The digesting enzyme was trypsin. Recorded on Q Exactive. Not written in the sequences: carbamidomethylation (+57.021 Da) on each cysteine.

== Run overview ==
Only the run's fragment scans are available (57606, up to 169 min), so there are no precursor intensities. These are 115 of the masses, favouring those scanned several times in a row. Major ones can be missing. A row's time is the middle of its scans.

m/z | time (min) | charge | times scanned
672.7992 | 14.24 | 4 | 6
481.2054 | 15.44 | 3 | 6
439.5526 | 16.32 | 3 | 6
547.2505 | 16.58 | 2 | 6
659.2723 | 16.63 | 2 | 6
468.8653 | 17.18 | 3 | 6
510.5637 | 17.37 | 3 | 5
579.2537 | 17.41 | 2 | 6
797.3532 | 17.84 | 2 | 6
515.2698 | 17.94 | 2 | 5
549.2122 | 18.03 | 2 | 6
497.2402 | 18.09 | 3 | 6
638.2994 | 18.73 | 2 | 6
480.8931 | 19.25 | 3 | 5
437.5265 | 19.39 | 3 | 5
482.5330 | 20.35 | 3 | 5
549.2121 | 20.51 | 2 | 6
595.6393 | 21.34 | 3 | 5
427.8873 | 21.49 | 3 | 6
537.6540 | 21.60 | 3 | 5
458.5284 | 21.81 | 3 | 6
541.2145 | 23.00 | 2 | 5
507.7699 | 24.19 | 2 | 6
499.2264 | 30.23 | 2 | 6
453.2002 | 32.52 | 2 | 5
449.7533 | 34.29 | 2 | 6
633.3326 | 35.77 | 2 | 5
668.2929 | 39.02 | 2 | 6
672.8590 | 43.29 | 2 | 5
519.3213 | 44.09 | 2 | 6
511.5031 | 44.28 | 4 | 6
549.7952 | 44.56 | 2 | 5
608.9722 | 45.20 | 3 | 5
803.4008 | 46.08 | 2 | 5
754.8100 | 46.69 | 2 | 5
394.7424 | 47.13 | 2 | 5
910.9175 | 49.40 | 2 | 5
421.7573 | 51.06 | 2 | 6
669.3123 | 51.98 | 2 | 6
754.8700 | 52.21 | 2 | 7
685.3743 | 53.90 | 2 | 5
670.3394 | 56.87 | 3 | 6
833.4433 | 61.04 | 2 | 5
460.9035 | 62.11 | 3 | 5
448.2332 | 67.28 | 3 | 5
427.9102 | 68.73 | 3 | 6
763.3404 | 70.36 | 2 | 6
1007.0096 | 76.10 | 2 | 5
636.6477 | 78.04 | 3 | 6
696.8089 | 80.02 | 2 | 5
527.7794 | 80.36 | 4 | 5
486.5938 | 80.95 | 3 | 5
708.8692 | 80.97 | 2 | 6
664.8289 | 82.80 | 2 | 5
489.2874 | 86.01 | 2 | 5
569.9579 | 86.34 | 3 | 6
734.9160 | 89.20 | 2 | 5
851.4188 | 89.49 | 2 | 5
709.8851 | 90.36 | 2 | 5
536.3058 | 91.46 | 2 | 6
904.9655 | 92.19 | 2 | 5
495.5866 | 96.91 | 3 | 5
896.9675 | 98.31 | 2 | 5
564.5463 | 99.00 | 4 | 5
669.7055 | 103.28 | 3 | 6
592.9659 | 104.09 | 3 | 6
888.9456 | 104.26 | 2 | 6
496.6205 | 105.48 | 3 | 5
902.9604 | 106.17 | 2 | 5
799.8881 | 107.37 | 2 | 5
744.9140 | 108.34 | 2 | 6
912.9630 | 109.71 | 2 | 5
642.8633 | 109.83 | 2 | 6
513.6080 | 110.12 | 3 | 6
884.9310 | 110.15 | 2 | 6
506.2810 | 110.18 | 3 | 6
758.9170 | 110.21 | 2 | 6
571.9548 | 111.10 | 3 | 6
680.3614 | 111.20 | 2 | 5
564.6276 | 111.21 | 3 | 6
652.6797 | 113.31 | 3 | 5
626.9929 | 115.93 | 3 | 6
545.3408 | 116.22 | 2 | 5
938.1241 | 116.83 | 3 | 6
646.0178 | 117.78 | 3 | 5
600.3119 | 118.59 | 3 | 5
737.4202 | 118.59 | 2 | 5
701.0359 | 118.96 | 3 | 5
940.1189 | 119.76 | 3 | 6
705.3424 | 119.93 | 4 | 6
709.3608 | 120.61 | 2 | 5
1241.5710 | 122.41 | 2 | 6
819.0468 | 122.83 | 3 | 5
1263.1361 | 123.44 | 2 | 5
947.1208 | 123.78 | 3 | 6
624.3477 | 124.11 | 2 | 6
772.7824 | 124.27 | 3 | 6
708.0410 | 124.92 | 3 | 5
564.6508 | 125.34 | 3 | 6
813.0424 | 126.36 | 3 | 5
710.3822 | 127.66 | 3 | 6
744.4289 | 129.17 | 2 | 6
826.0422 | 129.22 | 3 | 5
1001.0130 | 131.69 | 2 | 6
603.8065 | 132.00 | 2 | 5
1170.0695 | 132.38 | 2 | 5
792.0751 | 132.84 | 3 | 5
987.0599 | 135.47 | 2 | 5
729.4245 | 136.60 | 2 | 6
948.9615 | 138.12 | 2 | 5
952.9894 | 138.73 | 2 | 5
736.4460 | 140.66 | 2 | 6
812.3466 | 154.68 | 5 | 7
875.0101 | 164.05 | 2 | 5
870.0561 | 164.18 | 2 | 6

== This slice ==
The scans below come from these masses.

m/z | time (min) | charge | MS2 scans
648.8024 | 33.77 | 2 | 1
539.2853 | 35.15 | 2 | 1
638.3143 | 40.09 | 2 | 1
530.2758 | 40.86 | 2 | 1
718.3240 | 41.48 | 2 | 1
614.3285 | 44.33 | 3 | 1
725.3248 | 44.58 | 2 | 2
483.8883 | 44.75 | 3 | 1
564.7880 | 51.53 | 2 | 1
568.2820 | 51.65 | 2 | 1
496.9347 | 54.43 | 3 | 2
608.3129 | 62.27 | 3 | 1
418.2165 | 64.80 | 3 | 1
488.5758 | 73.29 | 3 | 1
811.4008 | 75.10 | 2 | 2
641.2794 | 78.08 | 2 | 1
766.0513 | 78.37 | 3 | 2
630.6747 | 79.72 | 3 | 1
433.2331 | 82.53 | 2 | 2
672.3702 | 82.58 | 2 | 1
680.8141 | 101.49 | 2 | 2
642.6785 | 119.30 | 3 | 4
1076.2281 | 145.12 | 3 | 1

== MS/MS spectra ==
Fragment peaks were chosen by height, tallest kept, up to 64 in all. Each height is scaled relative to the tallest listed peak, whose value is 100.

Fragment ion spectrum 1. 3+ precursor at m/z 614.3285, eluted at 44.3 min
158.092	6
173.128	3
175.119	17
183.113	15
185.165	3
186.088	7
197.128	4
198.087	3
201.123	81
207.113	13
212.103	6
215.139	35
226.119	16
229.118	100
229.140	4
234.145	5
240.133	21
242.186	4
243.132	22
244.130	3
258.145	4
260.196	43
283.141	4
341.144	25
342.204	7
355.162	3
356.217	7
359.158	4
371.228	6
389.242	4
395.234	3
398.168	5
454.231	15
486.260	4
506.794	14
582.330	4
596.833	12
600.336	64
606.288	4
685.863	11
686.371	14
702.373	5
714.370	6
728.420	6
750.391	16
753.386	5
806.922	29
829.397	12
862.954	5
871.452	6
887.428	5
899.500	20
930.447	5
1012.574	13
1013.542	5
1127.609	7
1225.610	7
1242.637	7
Fragment assignments:
201.123  a2
215.139  EL-CO internal
226.119  PQ internal
229.118  b2
240.133  EK-H2O internal
242.186  y2-H2O
243.132  EL internal
244.130  KD internal
258.145  EK internal
260.196  y2
341.144  PQD internal
342.204  b3
359.158  KDD internal
371.228  LEK internal
454.231  PQDI internal
486.260  y4-NH3
506.794  y9 2+
582.330  y5-H2O
600.336  y5
685.863  y12 2+
686.371  a6
714.370  b6
728.420  y6
750.391  y13 2+
806.922  y14 2+
829.397  b7
871.452  y15 2+
899.500  y8
1012.574  y9
1127.609  y10
1225.610  y11-NH3
1242.637  y11
Possible identities:
#1 VELEKDDLGNKPQDIK, confident, 99%

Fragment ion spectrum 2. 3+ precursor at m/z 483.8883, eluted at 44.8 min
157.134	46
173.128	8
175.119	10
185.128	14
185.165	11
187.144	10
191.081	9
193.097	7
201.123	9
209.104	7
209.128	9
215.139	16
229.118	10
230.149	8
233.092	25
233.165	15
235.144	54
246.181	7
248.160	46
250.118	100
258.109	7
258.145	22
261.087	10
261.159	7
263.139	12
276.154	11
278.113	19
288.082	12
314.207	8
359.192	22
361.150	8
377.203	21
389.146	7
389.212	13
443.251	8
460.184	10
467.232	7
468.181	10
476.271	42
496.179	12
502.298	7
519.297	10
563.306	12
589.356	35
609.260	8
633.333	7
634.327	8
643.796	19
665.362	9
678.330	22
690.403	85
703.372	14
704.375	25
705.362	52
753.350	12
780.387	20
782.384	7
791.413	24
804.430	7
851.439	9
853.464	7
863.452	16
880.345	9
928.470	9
Fragment assignments:
193.097  a2
258.145  y2-H2O
276.154  y2
476.271  y4
563.306  y5
643.796  y12 2+
678.330  y6
791.413  y7
928.470  y8
Possible identities:
#1 YGDDAHLDSSLEK, fairly confident, 90%

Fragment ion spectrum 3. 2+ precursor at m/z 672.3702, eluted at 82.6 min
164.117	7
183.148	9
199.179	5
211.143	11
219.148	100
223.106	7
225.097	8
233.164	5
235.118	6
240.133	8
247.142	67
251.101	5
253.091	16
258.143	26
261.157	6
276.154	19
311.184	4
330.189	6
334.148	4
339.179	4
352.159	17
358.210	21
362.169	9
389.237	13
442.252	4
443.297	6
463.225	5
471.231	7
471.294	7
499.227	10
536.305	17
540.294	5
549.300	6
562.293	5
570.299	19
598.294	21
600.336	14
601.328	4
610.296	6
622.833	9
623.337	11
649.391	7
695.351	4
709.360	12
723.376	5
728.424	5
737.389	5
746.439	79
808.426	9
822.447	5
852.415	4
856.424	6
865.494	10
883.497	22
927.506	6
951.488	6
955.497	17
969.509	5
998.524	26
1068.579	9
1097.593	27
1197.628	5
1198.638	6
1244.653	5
Fragment assignments:
183.148  PL-CO internal
211.143  PL internal
219.148  a2
225.097  DH-CO internal
233.164  LF-CO internal
235.118  HP internal
247.142  b2
253.091  DH internal
258.143  y2-H2O
261.157  LF internal
276.154  y2
352.159  VDH internal
358.210  PLF internal
362.169  FVD internal
389.237  y3
442.252  y7 2+
463.225  DHPL internal
471.294  PLFL internal
499.227  FVDH internal
536.305  y4
540.294  y9-H2O 2+
549.300  y9 2+
570.299  a5
598.294  b5
600.336  PLFLE internal
622.833  y10 2+
623.337  y10 2+ 13C
649.391  y5
695.351  b6
728.424  y6-H2O
746.439  y6
808.426  b7
865.494  y7-H2O
883.497  y7
927.506  a8
955.497  b8
998.524  y8
1068.579  b9
1097.593  y9
1197.628  b10
1198.638  b10 13C
1244.653  y10
Possible identities:
#1 VFVDHPLFLEK, confident, 99%

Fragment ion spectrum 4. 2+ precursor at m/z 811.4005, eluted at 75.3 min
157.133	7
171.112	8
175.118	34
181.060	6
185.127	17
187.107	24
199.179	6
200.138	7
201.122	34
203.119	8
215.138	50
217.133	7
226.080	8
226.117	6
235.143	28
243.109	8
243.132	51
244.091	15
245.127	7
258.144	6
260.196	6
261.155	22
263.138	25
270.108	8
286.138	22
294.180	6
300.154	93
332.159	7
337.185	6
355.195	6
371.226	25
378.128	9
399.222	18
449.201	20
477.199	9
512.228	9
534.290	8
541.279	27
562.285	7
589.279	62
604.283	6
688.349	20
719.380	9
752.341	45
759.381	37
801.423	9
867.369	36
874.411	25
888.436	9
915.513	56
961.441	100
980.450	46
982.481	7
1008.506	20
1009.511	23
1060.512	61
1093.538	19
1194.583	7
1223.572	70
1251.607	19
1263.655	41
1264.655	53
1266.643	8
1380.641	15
Fragment assignments:
157.133  a2
175.118  y1
185.127  b2
286.138  ADV internal
300.154  b3
371.226  a4
399.222  b4
449.201  ADVY internal
534.290  a5
541.279  y5
562.285  b5
688.349  y6
759.381  y7
874.411  y8
961.441  y9
1060.512  y10
1223.572  y11
Possible identities:
#1 LADVYVSDAFGTAHR, confident, 99%

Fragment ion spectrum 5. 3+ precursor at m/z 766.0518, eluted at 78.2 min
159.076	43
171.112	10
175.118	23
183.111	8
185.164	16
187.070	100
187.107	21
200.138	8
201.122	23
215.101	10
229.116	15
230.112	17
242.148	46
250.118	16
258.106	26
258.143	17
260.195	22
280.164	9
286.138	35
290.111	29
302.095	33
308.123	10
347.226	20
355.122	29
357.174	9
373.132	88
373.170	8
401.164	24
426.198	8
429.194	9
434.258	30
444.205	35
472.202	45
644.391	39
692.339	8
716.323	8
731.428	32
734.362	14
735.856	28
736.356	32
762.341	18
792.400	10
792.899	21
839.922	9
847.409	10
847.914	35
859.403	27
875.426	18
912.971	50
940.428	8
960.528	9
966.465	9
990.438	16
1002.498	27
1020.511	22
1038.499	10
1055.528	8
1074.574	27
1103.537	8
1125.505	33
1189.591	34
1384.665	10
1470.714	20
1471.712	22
Fragment assignments:
175.118  y1
792.899  b15 2+
847.409  y15-NH3 2+
847.914  b17-H2O 2+
940.428  y17-NH3 2+
Possible identities:
#1 IEGVDAQAVCKKAVDAGM(ox)NFR as its M+1 isotope, doubtful, 25%
#2 anything else, leaning, 75%

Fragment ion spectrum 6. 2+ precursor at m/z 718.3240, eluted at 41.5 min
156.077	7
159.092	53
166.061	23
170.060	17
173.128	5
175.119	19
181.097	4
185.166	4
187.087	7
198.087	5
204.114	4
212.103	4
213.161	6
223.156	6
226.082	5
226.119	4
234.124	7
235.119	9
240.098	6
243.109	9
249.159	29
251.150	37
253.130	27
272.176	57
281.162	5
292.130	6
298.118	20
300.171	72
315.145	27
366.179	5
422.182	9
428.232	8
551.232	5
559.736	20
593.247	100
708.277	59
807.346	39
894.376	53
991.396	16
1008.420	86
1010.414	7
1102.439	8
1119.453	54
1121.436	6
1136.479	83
Fragment assignments:
175.119  y1
243.109  QN internal
272.176  y2
300.171  b2
428.232  b3
559.736  y9-H2O 2+
708.277  y5
807.346  y6
894.376  y7
991.396  y8-NH3
1008.420  y8
1119.453  y9-NH3
1136.479  y9
Possible identities:
#1 (ac)-RTQNSVM(ox)ECPR, confident, 99%

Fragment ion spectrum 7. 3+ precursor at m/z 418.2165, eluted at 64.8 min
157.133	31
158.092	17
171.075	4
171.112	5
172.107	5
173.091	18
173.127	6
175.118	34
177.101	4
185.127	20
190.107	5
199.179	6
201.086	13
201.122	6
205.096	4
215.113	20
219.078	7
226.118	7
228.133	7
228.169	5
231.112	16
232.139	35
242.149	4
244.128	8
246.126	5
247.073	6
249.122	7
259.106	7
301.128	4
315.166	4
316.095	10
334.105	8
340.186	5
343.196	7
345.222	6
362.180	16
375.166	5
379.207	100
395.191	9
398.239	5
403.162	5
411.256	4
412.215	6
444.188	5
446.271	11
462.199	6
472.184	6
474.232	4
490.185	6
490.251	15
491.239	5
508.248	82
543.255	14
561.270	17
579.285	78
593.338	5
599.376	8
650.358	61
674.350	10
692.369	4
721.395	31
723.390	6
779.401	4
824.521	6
Fragment assignments:
157.133  LA-CO internal
158.092  y1-NH3
173.091  AE-CO internal
173.127  SL-CO internal
175.118  y1
177.101  FG-CO internal
185.127  LA internal
190.107  y3 2+
201.086  AE internal
201.122  SL internal
205.096  FG internal
215.113  y2-NH3
219.078  MS internal
228.169  b2
232.139  y2
244.128  KD internal
247.073  DM internal
316.095  DMS-H2O internal
334.105  DMS internal
343.196  b3
362.180  y3-NH3
375.166  KDM internal
379.207  y3
412.215  precursor-H2O 3+
462.199  KDMS internal
474.232  b4
508.248  y4
543.255  b5-H2O
561.270  b5
579.285  y5
674.350  b6
692.369  y6
779.401  y7
Possible identities:
#1 VKDMSLAEFGR, confident, 99%

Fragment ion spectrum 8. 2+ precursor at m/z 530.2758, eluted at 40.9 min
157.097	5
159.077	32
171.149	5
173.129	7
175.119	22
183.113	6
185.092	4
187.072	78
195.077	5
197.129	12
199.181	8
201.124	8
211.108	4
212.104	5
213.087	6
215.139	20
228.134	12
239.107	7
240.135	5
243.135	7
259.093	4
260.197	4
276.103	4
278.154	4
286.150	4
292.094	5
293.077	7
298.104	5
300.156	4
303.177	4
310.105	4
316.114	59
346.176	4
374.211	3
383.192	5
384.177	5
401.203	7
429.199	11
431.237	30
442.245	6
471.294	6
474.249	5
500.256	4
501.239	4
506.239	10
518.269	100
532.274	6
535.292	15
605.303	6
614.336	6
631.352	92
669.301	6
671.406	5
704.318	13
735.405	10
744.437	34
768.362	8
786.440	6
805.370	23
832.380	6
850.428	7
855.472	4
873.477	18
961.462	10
Fragment assignments:
159.077  a2
173.129  IS-CO internal
175.119  y1
183.113  IS-H2O internal
187.072  b2
201.124  IS internal
215.139  EI-CO internal
243.135  EI internal
259.093  EE internal
286.150  y2-NH3
298.104  b3-H2O
303.177  y2
316.114  b3
374.211  y3
401.203  a4
429.199  b4
431.237  y4
500.256  y5-H2O
501.239  y5-NH3
518.269  y5
631.352  y6
744.437  y7
855.472  y8-H2O
873.477  y8
Possible identities:
#1 GEEIISGAQR, confident, 98%

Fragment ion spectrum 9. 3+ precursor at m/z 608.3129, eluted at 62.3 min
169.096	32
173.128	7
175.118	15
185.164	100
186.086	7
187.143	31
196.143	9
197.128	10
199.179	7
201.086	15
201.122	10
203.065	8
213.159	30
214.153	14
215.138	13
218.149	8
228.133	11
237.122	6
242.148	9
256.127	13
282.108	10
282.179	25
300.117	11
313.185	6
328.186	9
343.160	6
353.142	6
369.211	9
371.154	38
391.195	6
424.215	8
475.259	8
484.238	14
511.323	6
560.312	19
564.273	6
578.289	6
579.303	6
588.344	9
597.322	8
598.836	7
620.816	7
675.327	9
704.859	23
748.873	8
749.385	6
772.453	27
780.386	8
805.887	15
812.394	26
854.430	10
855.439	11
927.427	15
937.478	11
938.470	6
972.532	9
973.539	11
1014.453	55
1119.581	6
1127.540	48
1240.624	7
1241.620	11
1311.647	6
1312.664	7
Fragment assignments:
169.096  PA internal
173.128  IS-CO internal
175.118  y1
185.164  a2
186.086  NA internal
201.122  IS internal
203.065  DS internal
213.159  b2
256.127  SPA internal
282.108  DSP-H2O internal
282.179  PAI internal
300.117  DSP internal
328.186  b3
369.211  SPAI internal
371.154  DSPA internal
560.312  y5
564.273  y10 2+
597.322  PAIISD internal
620.816  y11 2+
704.859  y13 2+
805.887  y15 2+
812.394  y7
927.427  y8
1014.453  y9
1127.540  y10
1240.624  y11
1241.620  y11 13C
1311.647  y12
Possible identities:
#1 LVDSPAIISDHDNAVTR, confident, 99%

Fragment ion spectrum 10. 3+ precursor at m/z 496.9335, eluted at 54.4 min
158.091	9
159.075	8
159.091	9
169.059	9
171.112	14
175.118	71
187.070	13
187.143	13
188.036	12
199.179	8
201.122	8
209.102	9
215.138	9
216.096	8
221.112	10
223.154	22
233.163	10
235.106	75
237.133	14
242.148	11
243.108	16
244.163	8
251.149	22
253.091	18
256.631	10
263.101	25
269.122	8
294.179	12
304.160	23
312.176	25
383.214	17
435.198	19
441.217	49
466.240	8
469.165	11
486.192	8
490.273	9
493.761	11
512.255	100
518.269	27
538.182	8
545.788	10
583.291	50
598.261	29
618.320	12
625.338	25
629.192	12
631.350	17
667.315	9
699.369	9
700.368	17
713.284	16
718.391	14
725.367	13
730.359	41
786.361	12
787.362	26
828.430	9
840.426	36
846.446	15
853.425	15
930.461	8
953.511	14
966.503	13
Fragment assignments:
158.091  y1-NH3
159.075  a2
169.059  b2-H2O
175.118  y1
187.070  b2
221.112  y3 2+
256.631  y4 2+
304.160  y2
441.217  y3
466.240  HISQ internal
512.255  y4
518.269  b5-H2O
545.788  y9 2+
625.338  y5
631.350  b6-H2O
718.391  b7-H2O
840.426  y7
846.446  b8-H2O
953.511  y8
Possible identities:
#1 EGLVHISQIAHER, confident, 99%

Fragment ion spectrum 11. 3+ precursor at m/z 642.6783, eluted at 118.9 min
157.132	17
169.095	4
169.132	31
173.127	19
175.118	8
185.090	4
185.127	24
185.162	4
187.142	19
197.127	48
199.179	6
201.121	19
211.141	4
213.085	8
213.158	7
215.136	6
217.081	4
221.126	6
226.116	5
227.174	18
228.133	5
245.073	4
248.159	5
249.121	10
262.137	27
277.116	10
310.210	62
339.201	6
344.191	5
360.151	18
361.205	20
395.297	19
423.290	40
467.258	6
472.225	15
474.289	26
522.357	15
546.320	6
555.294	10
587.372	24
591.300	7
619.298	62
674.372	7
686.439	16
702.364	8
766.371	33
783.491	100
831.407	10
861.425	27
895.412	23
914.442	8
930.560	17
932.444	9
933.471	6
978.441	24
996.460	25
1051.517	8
Fragment assignments:
169.095  PA internal
169.132  PV-CO internal
185.162  VI-CO internal
197.127  PV internal
199.179  IL-CO internal
213.158  VI internal
221.126  TF-CO internal
227.174  IL internal
249.121  TF internal
262.137  y2
277.116  FE internal
310.210  PVI internal
361.205  y3
423.290  PVIL internal
472.225  b4
474.289  y4
522.357  PVILV internal
587.372  y5
591.300  a5
619.298  b5
686.439  y6
702.364  b6-CH4SO
766.371  b6
783.491  y7
831.407  b7-CH4SO
895.412  b7
930.560  y8
978.441  b8-H2O
996.460  b8
Possible identities:
#1 RM(ox)PAFFETFPVILVDK, confident, 99%

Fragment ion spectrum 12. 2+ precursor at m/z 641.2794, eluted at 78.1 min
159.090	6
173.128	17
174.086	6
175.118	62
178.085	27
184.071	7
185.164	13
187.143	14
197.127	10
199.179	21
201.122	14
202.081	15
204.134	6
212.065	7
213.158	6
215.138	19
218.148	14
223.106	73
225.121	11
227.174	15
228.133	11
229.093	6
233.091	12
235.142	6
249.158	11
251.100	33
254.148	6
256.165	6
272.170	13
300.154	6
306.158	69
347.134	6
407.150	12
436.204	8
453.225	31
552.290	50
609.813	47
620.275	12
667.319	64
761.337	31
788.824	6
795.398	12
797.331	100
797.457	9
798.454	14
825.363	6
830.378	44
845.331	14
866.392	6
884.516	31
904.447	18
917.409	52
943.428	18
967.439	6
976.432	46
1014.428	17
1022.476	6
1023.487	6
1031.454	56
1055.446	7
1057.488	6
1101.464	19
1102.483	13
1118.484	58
Fragment assignments:
174.086  SN-CO internal
175.118  y1
184.071  SN-H2O internal
202.081  SN internal
223.106  a2
233.091  b2-H2O
251.100  b2
306.158  y2
347.134  b3-H2O
436.204  y3-NH3
453.225  y3
552.290  y4
667.319  y5
830.378  y6
917.409  y7
1014.428  y8-NH3
1031.454  y8
1101.464  y9-NH3
1118.484  y9
Possible identities:
#1 YSNSYDVFMR, confident, 99%

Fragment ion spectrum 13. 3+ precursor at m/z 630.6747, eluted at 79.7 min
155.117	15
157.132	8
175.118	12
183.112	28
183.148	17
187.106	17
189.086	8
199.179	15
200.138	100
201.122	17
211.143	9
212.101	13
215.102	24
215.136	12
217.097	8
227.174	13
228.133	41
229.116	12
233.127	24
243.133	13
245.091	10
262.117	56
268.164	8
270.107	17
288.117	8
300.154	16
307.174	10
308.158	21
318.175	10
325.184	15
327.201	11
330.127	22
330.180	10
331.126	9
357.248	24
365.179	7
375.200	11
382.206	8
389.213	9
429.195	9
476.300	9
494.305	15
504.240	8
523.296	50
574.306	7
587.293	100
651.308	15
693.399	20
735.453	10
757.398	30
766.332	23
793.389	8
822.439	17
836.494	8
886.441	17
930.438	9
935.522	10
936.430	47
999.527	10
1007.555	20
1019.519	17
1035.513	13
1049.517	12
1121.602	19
Fragment assignments:
200.138  a2
228.133  b2
327.201  b3
330.127  DVD internal
357.248  y3
429.195  VDVD internal
494.305  y4
735.453  y6
836.494  y7
1007.555  y9
1121.602  y10
Possible identities:
#1 NLVDVDLNGNTLQHPIK, confident, 99%

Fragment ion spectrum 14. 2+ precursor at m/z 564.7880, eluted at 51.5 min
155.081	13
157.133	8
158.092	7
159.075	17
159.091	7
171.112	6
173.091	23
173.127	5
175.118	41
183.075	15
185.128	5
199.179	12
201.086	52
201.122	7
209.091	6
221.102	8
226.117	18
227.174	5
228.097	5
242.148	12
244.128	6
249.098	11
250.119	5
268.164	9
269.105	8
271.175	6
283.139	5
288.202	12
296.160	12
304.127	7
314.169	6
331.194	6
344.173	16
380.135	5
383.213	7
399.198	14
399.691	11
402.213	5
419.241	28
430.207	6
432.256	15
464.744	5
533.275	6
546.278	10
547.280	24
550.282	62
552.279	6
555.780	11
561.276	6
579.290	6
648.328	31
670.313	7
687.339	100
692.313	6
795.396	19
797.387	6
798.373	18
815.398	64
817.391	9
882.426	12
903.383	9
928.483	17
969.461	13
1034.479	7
Fragment assignments:
157.133  AI-CO internal
158.092  y1-NH3
173.091  a2
175.118  y1
183.075  b2-H2O
185.128  AI internal
201.086  b2
242.148  IQ internal
269.105  HM internal
271.175  y2-NH3
288.202  y2
296.160  b3-H2O
314.169  b3
344.173  y5 2+
399.691  y6-NH3 2+
402.213  y3-NH3
419.241  y3
464.744  y7 2+
550.282  y4
555.780  precursor-H2O 2+
561.276  b5-H2O
579.290  b5
670.313  y5-NH3
687.339  y5
692.313  b6-H2O
798.373  y6-NH3
815.398  y6
928.483  y7
Possible identities:
#1 EAIQHMMIR, confident, 99%

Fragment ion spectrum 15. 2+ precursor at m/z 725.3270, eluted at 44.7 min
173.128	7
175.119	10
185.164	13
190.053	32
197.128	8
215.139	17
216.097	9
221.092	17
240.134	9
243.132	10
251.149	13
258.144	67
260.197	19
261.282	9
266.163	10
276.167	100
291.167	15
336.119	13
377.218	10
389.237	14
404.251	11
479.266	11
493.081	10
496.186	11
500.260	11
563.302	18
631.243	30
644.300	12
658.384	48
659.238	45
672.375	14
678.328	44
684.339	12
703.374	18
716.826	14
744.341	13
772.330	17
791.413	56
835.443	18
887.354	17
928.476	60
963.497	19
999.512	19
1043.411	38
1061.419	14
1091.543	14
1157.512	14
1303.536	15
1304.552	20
The same neutral mass as scan 2, in a different charge state and at about the same time. Recurring here: scan 2's y5, y6, y7 and y8.
Fragment assignments:
215.139  LE-CO internal
221.092  b2
243.132  LE internal
251.149  HL internal
258.144  y2-H2O
336.119  b3
389.237  y3
500.260  y9 2+
563.302  y5
631.243  a6
659.238  b6
678.328  y6
716.826  precursor-NH3 2+
772.330  b7
791.413  y7
887.354  b8
928.476  y8
999.512  y9
1043.411  b10-H2O
1061.419  b10
1303.536  b12
Possible identities:
#1 YGDDAHLDSSLEK, confident, 99%

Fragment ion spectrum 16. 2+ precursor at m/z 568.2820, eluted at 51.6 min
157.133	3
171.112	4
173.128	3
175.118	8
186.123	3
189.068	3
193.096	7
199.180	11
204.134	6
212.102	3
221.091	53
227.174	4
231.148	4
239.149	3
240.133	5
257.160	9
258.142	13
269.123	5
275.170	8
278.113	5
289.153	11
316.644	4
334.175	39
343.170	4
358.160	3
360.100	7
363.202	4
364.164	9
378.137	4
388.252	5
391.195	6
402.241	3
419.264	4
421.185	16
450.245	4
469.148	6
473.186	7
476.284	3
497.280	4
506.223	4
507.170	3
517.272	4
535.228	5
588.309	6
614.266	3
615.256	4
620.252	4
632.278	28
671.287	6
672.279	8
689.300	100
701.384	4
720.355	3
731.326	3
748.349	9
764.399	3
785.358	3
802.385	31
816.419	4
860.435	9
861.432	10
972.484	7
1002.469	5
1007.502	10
Fragment assignments:
171.112  GL internal
186.123  y2-H2O
193.096  a2
199.180  LL-CO internal
204.134  y2
212.102  PN internal
221.091  b2
227.174  LL internal
269.123  GPN internal
316.644  y6 2+
334.175  b3
364.164  y3
421.185  y4
535.228  y5
615.256  y6-NH3
632.278  y6
672.279  y7-NH3
689.300  y7
785.358  y8-NH3
802.385  y8
972.484  y10
Possible identities:
#1 YGLLGPNGCGK, confident, 99%

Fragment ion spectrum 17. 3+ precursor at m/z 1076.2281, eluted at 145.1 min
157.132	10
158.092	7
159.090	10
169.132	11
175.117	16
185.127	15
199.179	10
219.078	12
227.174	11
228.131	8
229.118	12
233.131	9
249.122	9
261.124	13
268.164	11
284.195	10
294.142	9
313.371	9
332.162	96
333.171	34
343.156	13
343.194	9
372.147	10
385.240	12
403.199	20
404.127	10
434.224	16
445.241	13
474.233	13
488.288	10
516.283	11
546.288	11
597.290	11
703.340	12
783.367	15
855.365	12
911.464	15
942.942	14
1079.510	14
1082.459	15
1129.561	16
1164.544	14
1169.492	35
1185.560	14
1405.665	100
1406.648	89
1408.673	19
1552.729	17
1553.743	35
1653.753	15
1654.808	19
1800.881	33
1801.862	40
Fragment assignments:
157.132  a2
159.090  imm W
185.127  b2
268.164  b3-CH4SO
284.195  GLI internal
332.162  b3
333.171  y3
343.194  ATGL internal
385.240  TGLI internal
403.199  AM(ox)LA internal
434.224  y4
445.241  b4
488.288  a5
516.283  b5
597.290  y5
703.340  y11 2+
783.367  y6
911.464  y7
1405.665  y11
1552.729  y12
1800.881  y14
Possible identities:
#1 IAM(ox)LAATGLIVQDLFTFPFYSKWYTGEK, fairly confident, 90%

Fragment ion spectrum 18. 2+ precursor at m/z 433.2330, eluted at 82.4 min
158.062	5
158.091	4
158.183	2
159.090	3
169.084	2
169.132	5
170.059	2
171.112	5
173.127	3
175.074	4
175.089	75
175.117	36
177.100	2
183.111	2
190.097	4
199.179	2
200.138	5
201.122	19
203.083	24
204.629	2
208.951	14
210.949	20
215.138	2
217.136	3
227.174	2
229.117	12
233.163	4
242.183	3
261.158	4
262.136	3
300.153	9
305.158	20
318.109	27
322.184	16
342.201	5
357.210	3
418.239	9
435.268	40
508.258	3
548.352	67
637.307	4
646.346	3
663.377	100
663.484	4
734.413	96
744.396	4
Fragment assignments:
158.091  y1-NH3
175.089  a2
175.117  y1
199.179  IL-CO internal
201.122  DI-CO internal
203.083  b2
227.174  IL internal
229.117  DI internal
233.163  LF-CO internal
261.158  LF internal
300.153  ADI internal
305.158  y2-NH3
318.109  b3
322.184  y2
342.201  DIL internal
418.239  y3-NH3
435.268  y3
548.352  y4
646.346  y5-NH3
663.377  y5
734.413  y6
Possible identities:
#1 MADILFR, confident, 99%

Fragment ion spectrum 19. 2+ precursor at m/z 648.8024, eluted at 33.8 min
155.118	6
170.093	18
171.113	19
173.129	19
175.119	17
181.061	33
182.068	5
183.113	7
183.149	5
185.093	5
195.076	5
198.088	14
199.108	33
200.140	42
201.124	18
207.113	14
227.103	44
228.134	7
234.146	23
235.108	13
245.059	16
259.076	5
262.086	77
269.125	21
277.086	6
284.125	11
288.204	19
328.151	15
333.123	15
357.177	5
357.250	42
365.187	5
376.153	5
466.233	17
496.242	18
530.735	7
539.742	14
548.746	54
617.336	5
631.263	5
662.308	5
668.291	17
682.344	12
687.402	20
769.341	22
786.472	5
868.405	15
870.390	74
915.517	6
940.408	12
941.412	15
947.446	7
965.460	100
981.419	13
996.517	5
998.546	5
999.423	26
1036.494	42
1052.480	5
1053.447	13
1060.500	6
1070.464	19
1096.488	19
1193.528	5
Fragment assignments: nothing assigned
Possible identities: none found

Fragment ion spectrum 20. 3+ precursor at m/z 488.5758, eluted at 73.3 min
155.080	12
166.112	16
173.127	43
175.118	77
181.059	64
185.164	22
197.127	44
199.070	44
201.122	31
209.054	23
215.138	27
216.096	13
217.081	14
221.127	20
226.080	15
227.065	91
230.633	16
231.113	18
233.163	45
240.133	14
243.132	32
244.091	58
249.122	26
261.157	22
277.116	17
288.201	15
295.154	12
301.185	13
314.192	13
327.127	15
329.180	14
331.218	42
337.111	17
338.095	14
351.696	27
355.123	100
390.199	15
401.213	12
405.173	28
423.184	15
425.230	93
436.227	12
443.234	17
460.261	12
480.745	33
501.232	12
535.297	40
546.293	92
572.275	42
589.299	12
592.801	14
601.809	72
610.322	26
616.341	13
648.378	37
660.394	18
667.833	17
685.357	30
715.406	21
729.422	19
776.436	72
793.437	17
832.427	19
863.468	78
Fragment assignments:
166.112  y2 2+
175.118  y1
215.138  LE-CO internal
216.096  DQ-CO internal
217.081  a2
227.065  b2-H2O
230.633  y3 2+
233.163  FL-CO internal
243.132  LE internal
244.091  DQ internal
249.122  EF-CO internal
261.157  FL internal
277.116  EF internal
295.154  y4 2+
314.192  y2-NH3
331.218  y2
351.696  y5 2+
355.123  b3-H2O
390.199  LEF internal
425.230  y6 2+
443.234  y3-NH3
460.261  y3
480.745  y7-H2O 2+
546.293  y8 2+
572.275  y4-NH3
589.299  y4
601.809  y9-NH3 2+
610.322  y9 2+
667.833  y10 2+
685.357  y5-NH3
832.427  y6-NH3
Possible identities:
#1 EDQLEFLEERR, confident, 99%

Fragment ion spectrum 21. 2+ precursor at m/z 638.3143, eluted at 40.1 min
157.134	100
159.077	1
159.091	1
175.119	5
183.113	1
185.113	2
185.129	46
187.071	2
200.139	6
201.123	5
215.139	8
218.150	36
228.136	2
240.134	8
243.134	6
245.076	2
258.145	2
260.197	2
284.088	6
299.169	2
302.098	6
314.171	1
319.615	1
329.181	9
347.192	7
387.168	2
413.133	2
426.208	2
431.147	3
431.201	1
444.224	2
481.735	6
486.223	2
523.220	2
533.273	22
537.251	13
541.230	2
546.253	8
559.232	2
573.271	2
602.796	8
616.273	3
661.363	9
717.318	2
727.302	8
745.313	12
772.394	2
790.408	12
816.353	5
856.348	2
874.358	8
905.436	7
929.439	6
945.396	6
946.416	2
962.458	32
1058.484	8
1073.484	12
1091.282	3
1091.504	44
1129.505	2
Fragment assignments:
157.134  a2
159.077  EG-CO internal
159.091  imm W
185.129  b2
187.071  EG internal
200.139  y2-H2O
201.123  y2-NH3
215.139  LE-CO internal
218.150  y2
240.134  EK-H2O internal
243.134  LE internal
245.076  DE internal
258.145  EK internal
284.088  EGD-H2O internal
302.098  EGD internal
314.171  b3
329.181  y3-H2O
347.192  y3
387.168  WEA internal
444.224  EKW internal
481.735  y8 2+
486.223  b5
533.273  y4
537.251  y9-H2O 2+
546.253  y9 2+
573.271  EKWE internal
602.796  y10 2+
661.363  y5
772.394  y6-H2O
790.408  y6
905.436  y7
929.439  b8
962.458  y8
1058.484  b9
1073.484  y9-H2O
1091.504  y9
1129.505  b10
Possible identities:
#1 ALEGDEKWEAK, confident, 99%

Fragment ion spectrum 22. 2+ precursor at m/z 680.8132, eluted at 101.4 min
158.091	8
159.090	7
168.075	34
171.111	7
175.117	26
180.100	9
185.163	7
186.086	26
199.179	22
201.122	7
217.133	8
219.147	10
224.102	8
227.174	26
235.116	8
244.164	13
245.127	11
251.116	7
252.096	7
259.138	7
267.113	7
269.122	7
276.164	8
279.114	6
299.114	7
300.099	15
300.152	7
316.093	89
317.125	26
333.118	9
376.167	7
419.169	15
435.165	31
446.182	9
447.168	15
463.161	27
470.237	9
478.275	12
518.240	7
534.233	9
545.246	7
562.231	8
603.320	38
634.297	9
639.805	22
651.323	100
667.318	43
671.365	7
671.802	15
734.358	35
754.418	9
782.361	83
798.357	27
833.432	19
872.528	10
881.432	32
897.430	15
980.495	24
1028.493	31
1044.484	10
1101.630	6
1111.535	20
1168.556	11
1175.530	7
Fragment assignments: nothing assigned
Possible identities: no confident match

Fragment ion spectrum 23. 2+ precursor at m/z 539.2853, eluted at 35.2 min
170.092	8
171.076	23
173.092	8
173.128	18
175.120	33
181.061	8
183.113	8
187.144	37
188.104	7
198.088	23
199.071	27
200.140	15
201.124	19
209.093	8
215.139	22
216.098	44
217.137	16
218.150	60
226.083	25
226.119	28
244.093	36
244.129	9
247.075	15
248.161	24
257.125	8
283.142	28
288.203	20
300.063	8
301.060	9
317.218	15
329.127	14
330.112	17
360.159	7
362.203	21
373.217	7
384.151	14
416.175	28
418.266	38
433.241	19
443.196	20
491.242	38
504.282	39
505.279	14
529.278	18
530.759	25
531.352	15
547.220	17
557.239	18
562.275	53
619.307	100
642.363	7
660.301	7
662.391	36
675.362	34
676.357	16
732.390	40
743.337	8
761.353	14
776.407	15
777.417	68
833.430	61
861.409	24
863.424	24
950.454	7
Fragment assignments:
200.140  y2-H2O
201.124  y2-NH3
218.150  y2
283.142  b3-H2O
317.218  y3
360.159  DMI internal
416.175  b4
418.266  y4
531.352  y5
547.220  b5
660.301  b6
662.391  y6
743.337  b7-H2O
761.353  b7
777.417  y7
Possible identities:
#1 GDKDMITVAK, confident, 99%

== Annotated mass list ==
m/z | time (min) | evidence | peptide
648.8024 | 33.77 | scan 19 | no label
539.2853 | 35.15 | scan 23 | GDKDMITVAK
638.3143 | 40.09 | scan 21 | ALEGDEKWEAK
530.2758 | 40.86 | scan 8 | GEEIISGAQR
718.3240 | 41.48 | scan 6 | (ac)-RTQNSVM(ox)ECPR
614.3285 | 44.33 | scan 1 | VELEKDDLGNKPQDIK
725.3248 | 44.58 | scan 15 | YGDDAHLDSSLEK
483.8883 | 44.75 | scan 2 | YGDDAHLDSSLEK
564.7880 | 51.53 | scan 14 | EAIQHMMIR
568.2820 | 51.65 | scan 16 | YGLLGPNGCGK
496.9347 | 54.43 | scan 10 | EGLVHISQIAHER
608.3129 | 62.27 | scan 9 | LVDSPAIISDHDNAVTR
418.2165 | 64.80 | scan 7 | VKDMSLAEFGR
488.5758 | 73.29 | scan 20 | EDQLEFLEERR
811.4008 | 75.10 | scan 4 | LADVYVSDAFGTAHR
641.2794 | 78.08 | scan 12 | YSNSYDVFMR
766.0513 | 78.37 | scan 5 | IEGVDAQAVCKKAVDAGM(ox)NFR as its M+1 isotope (only a guess)
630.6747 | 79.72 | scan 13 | NLVDVDLNGNTLQHPIK
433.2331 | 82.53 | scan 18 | MADILFR
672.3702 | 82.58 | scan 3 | VFVDHPLFLEK
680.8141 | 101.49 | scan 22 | no label
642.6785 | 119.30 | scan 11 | RM(ox)PAFFETFPVILVDK
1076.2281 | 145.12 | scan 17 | IAM(ox)LAATGLIVQDLFTFPFYSKWYTGEK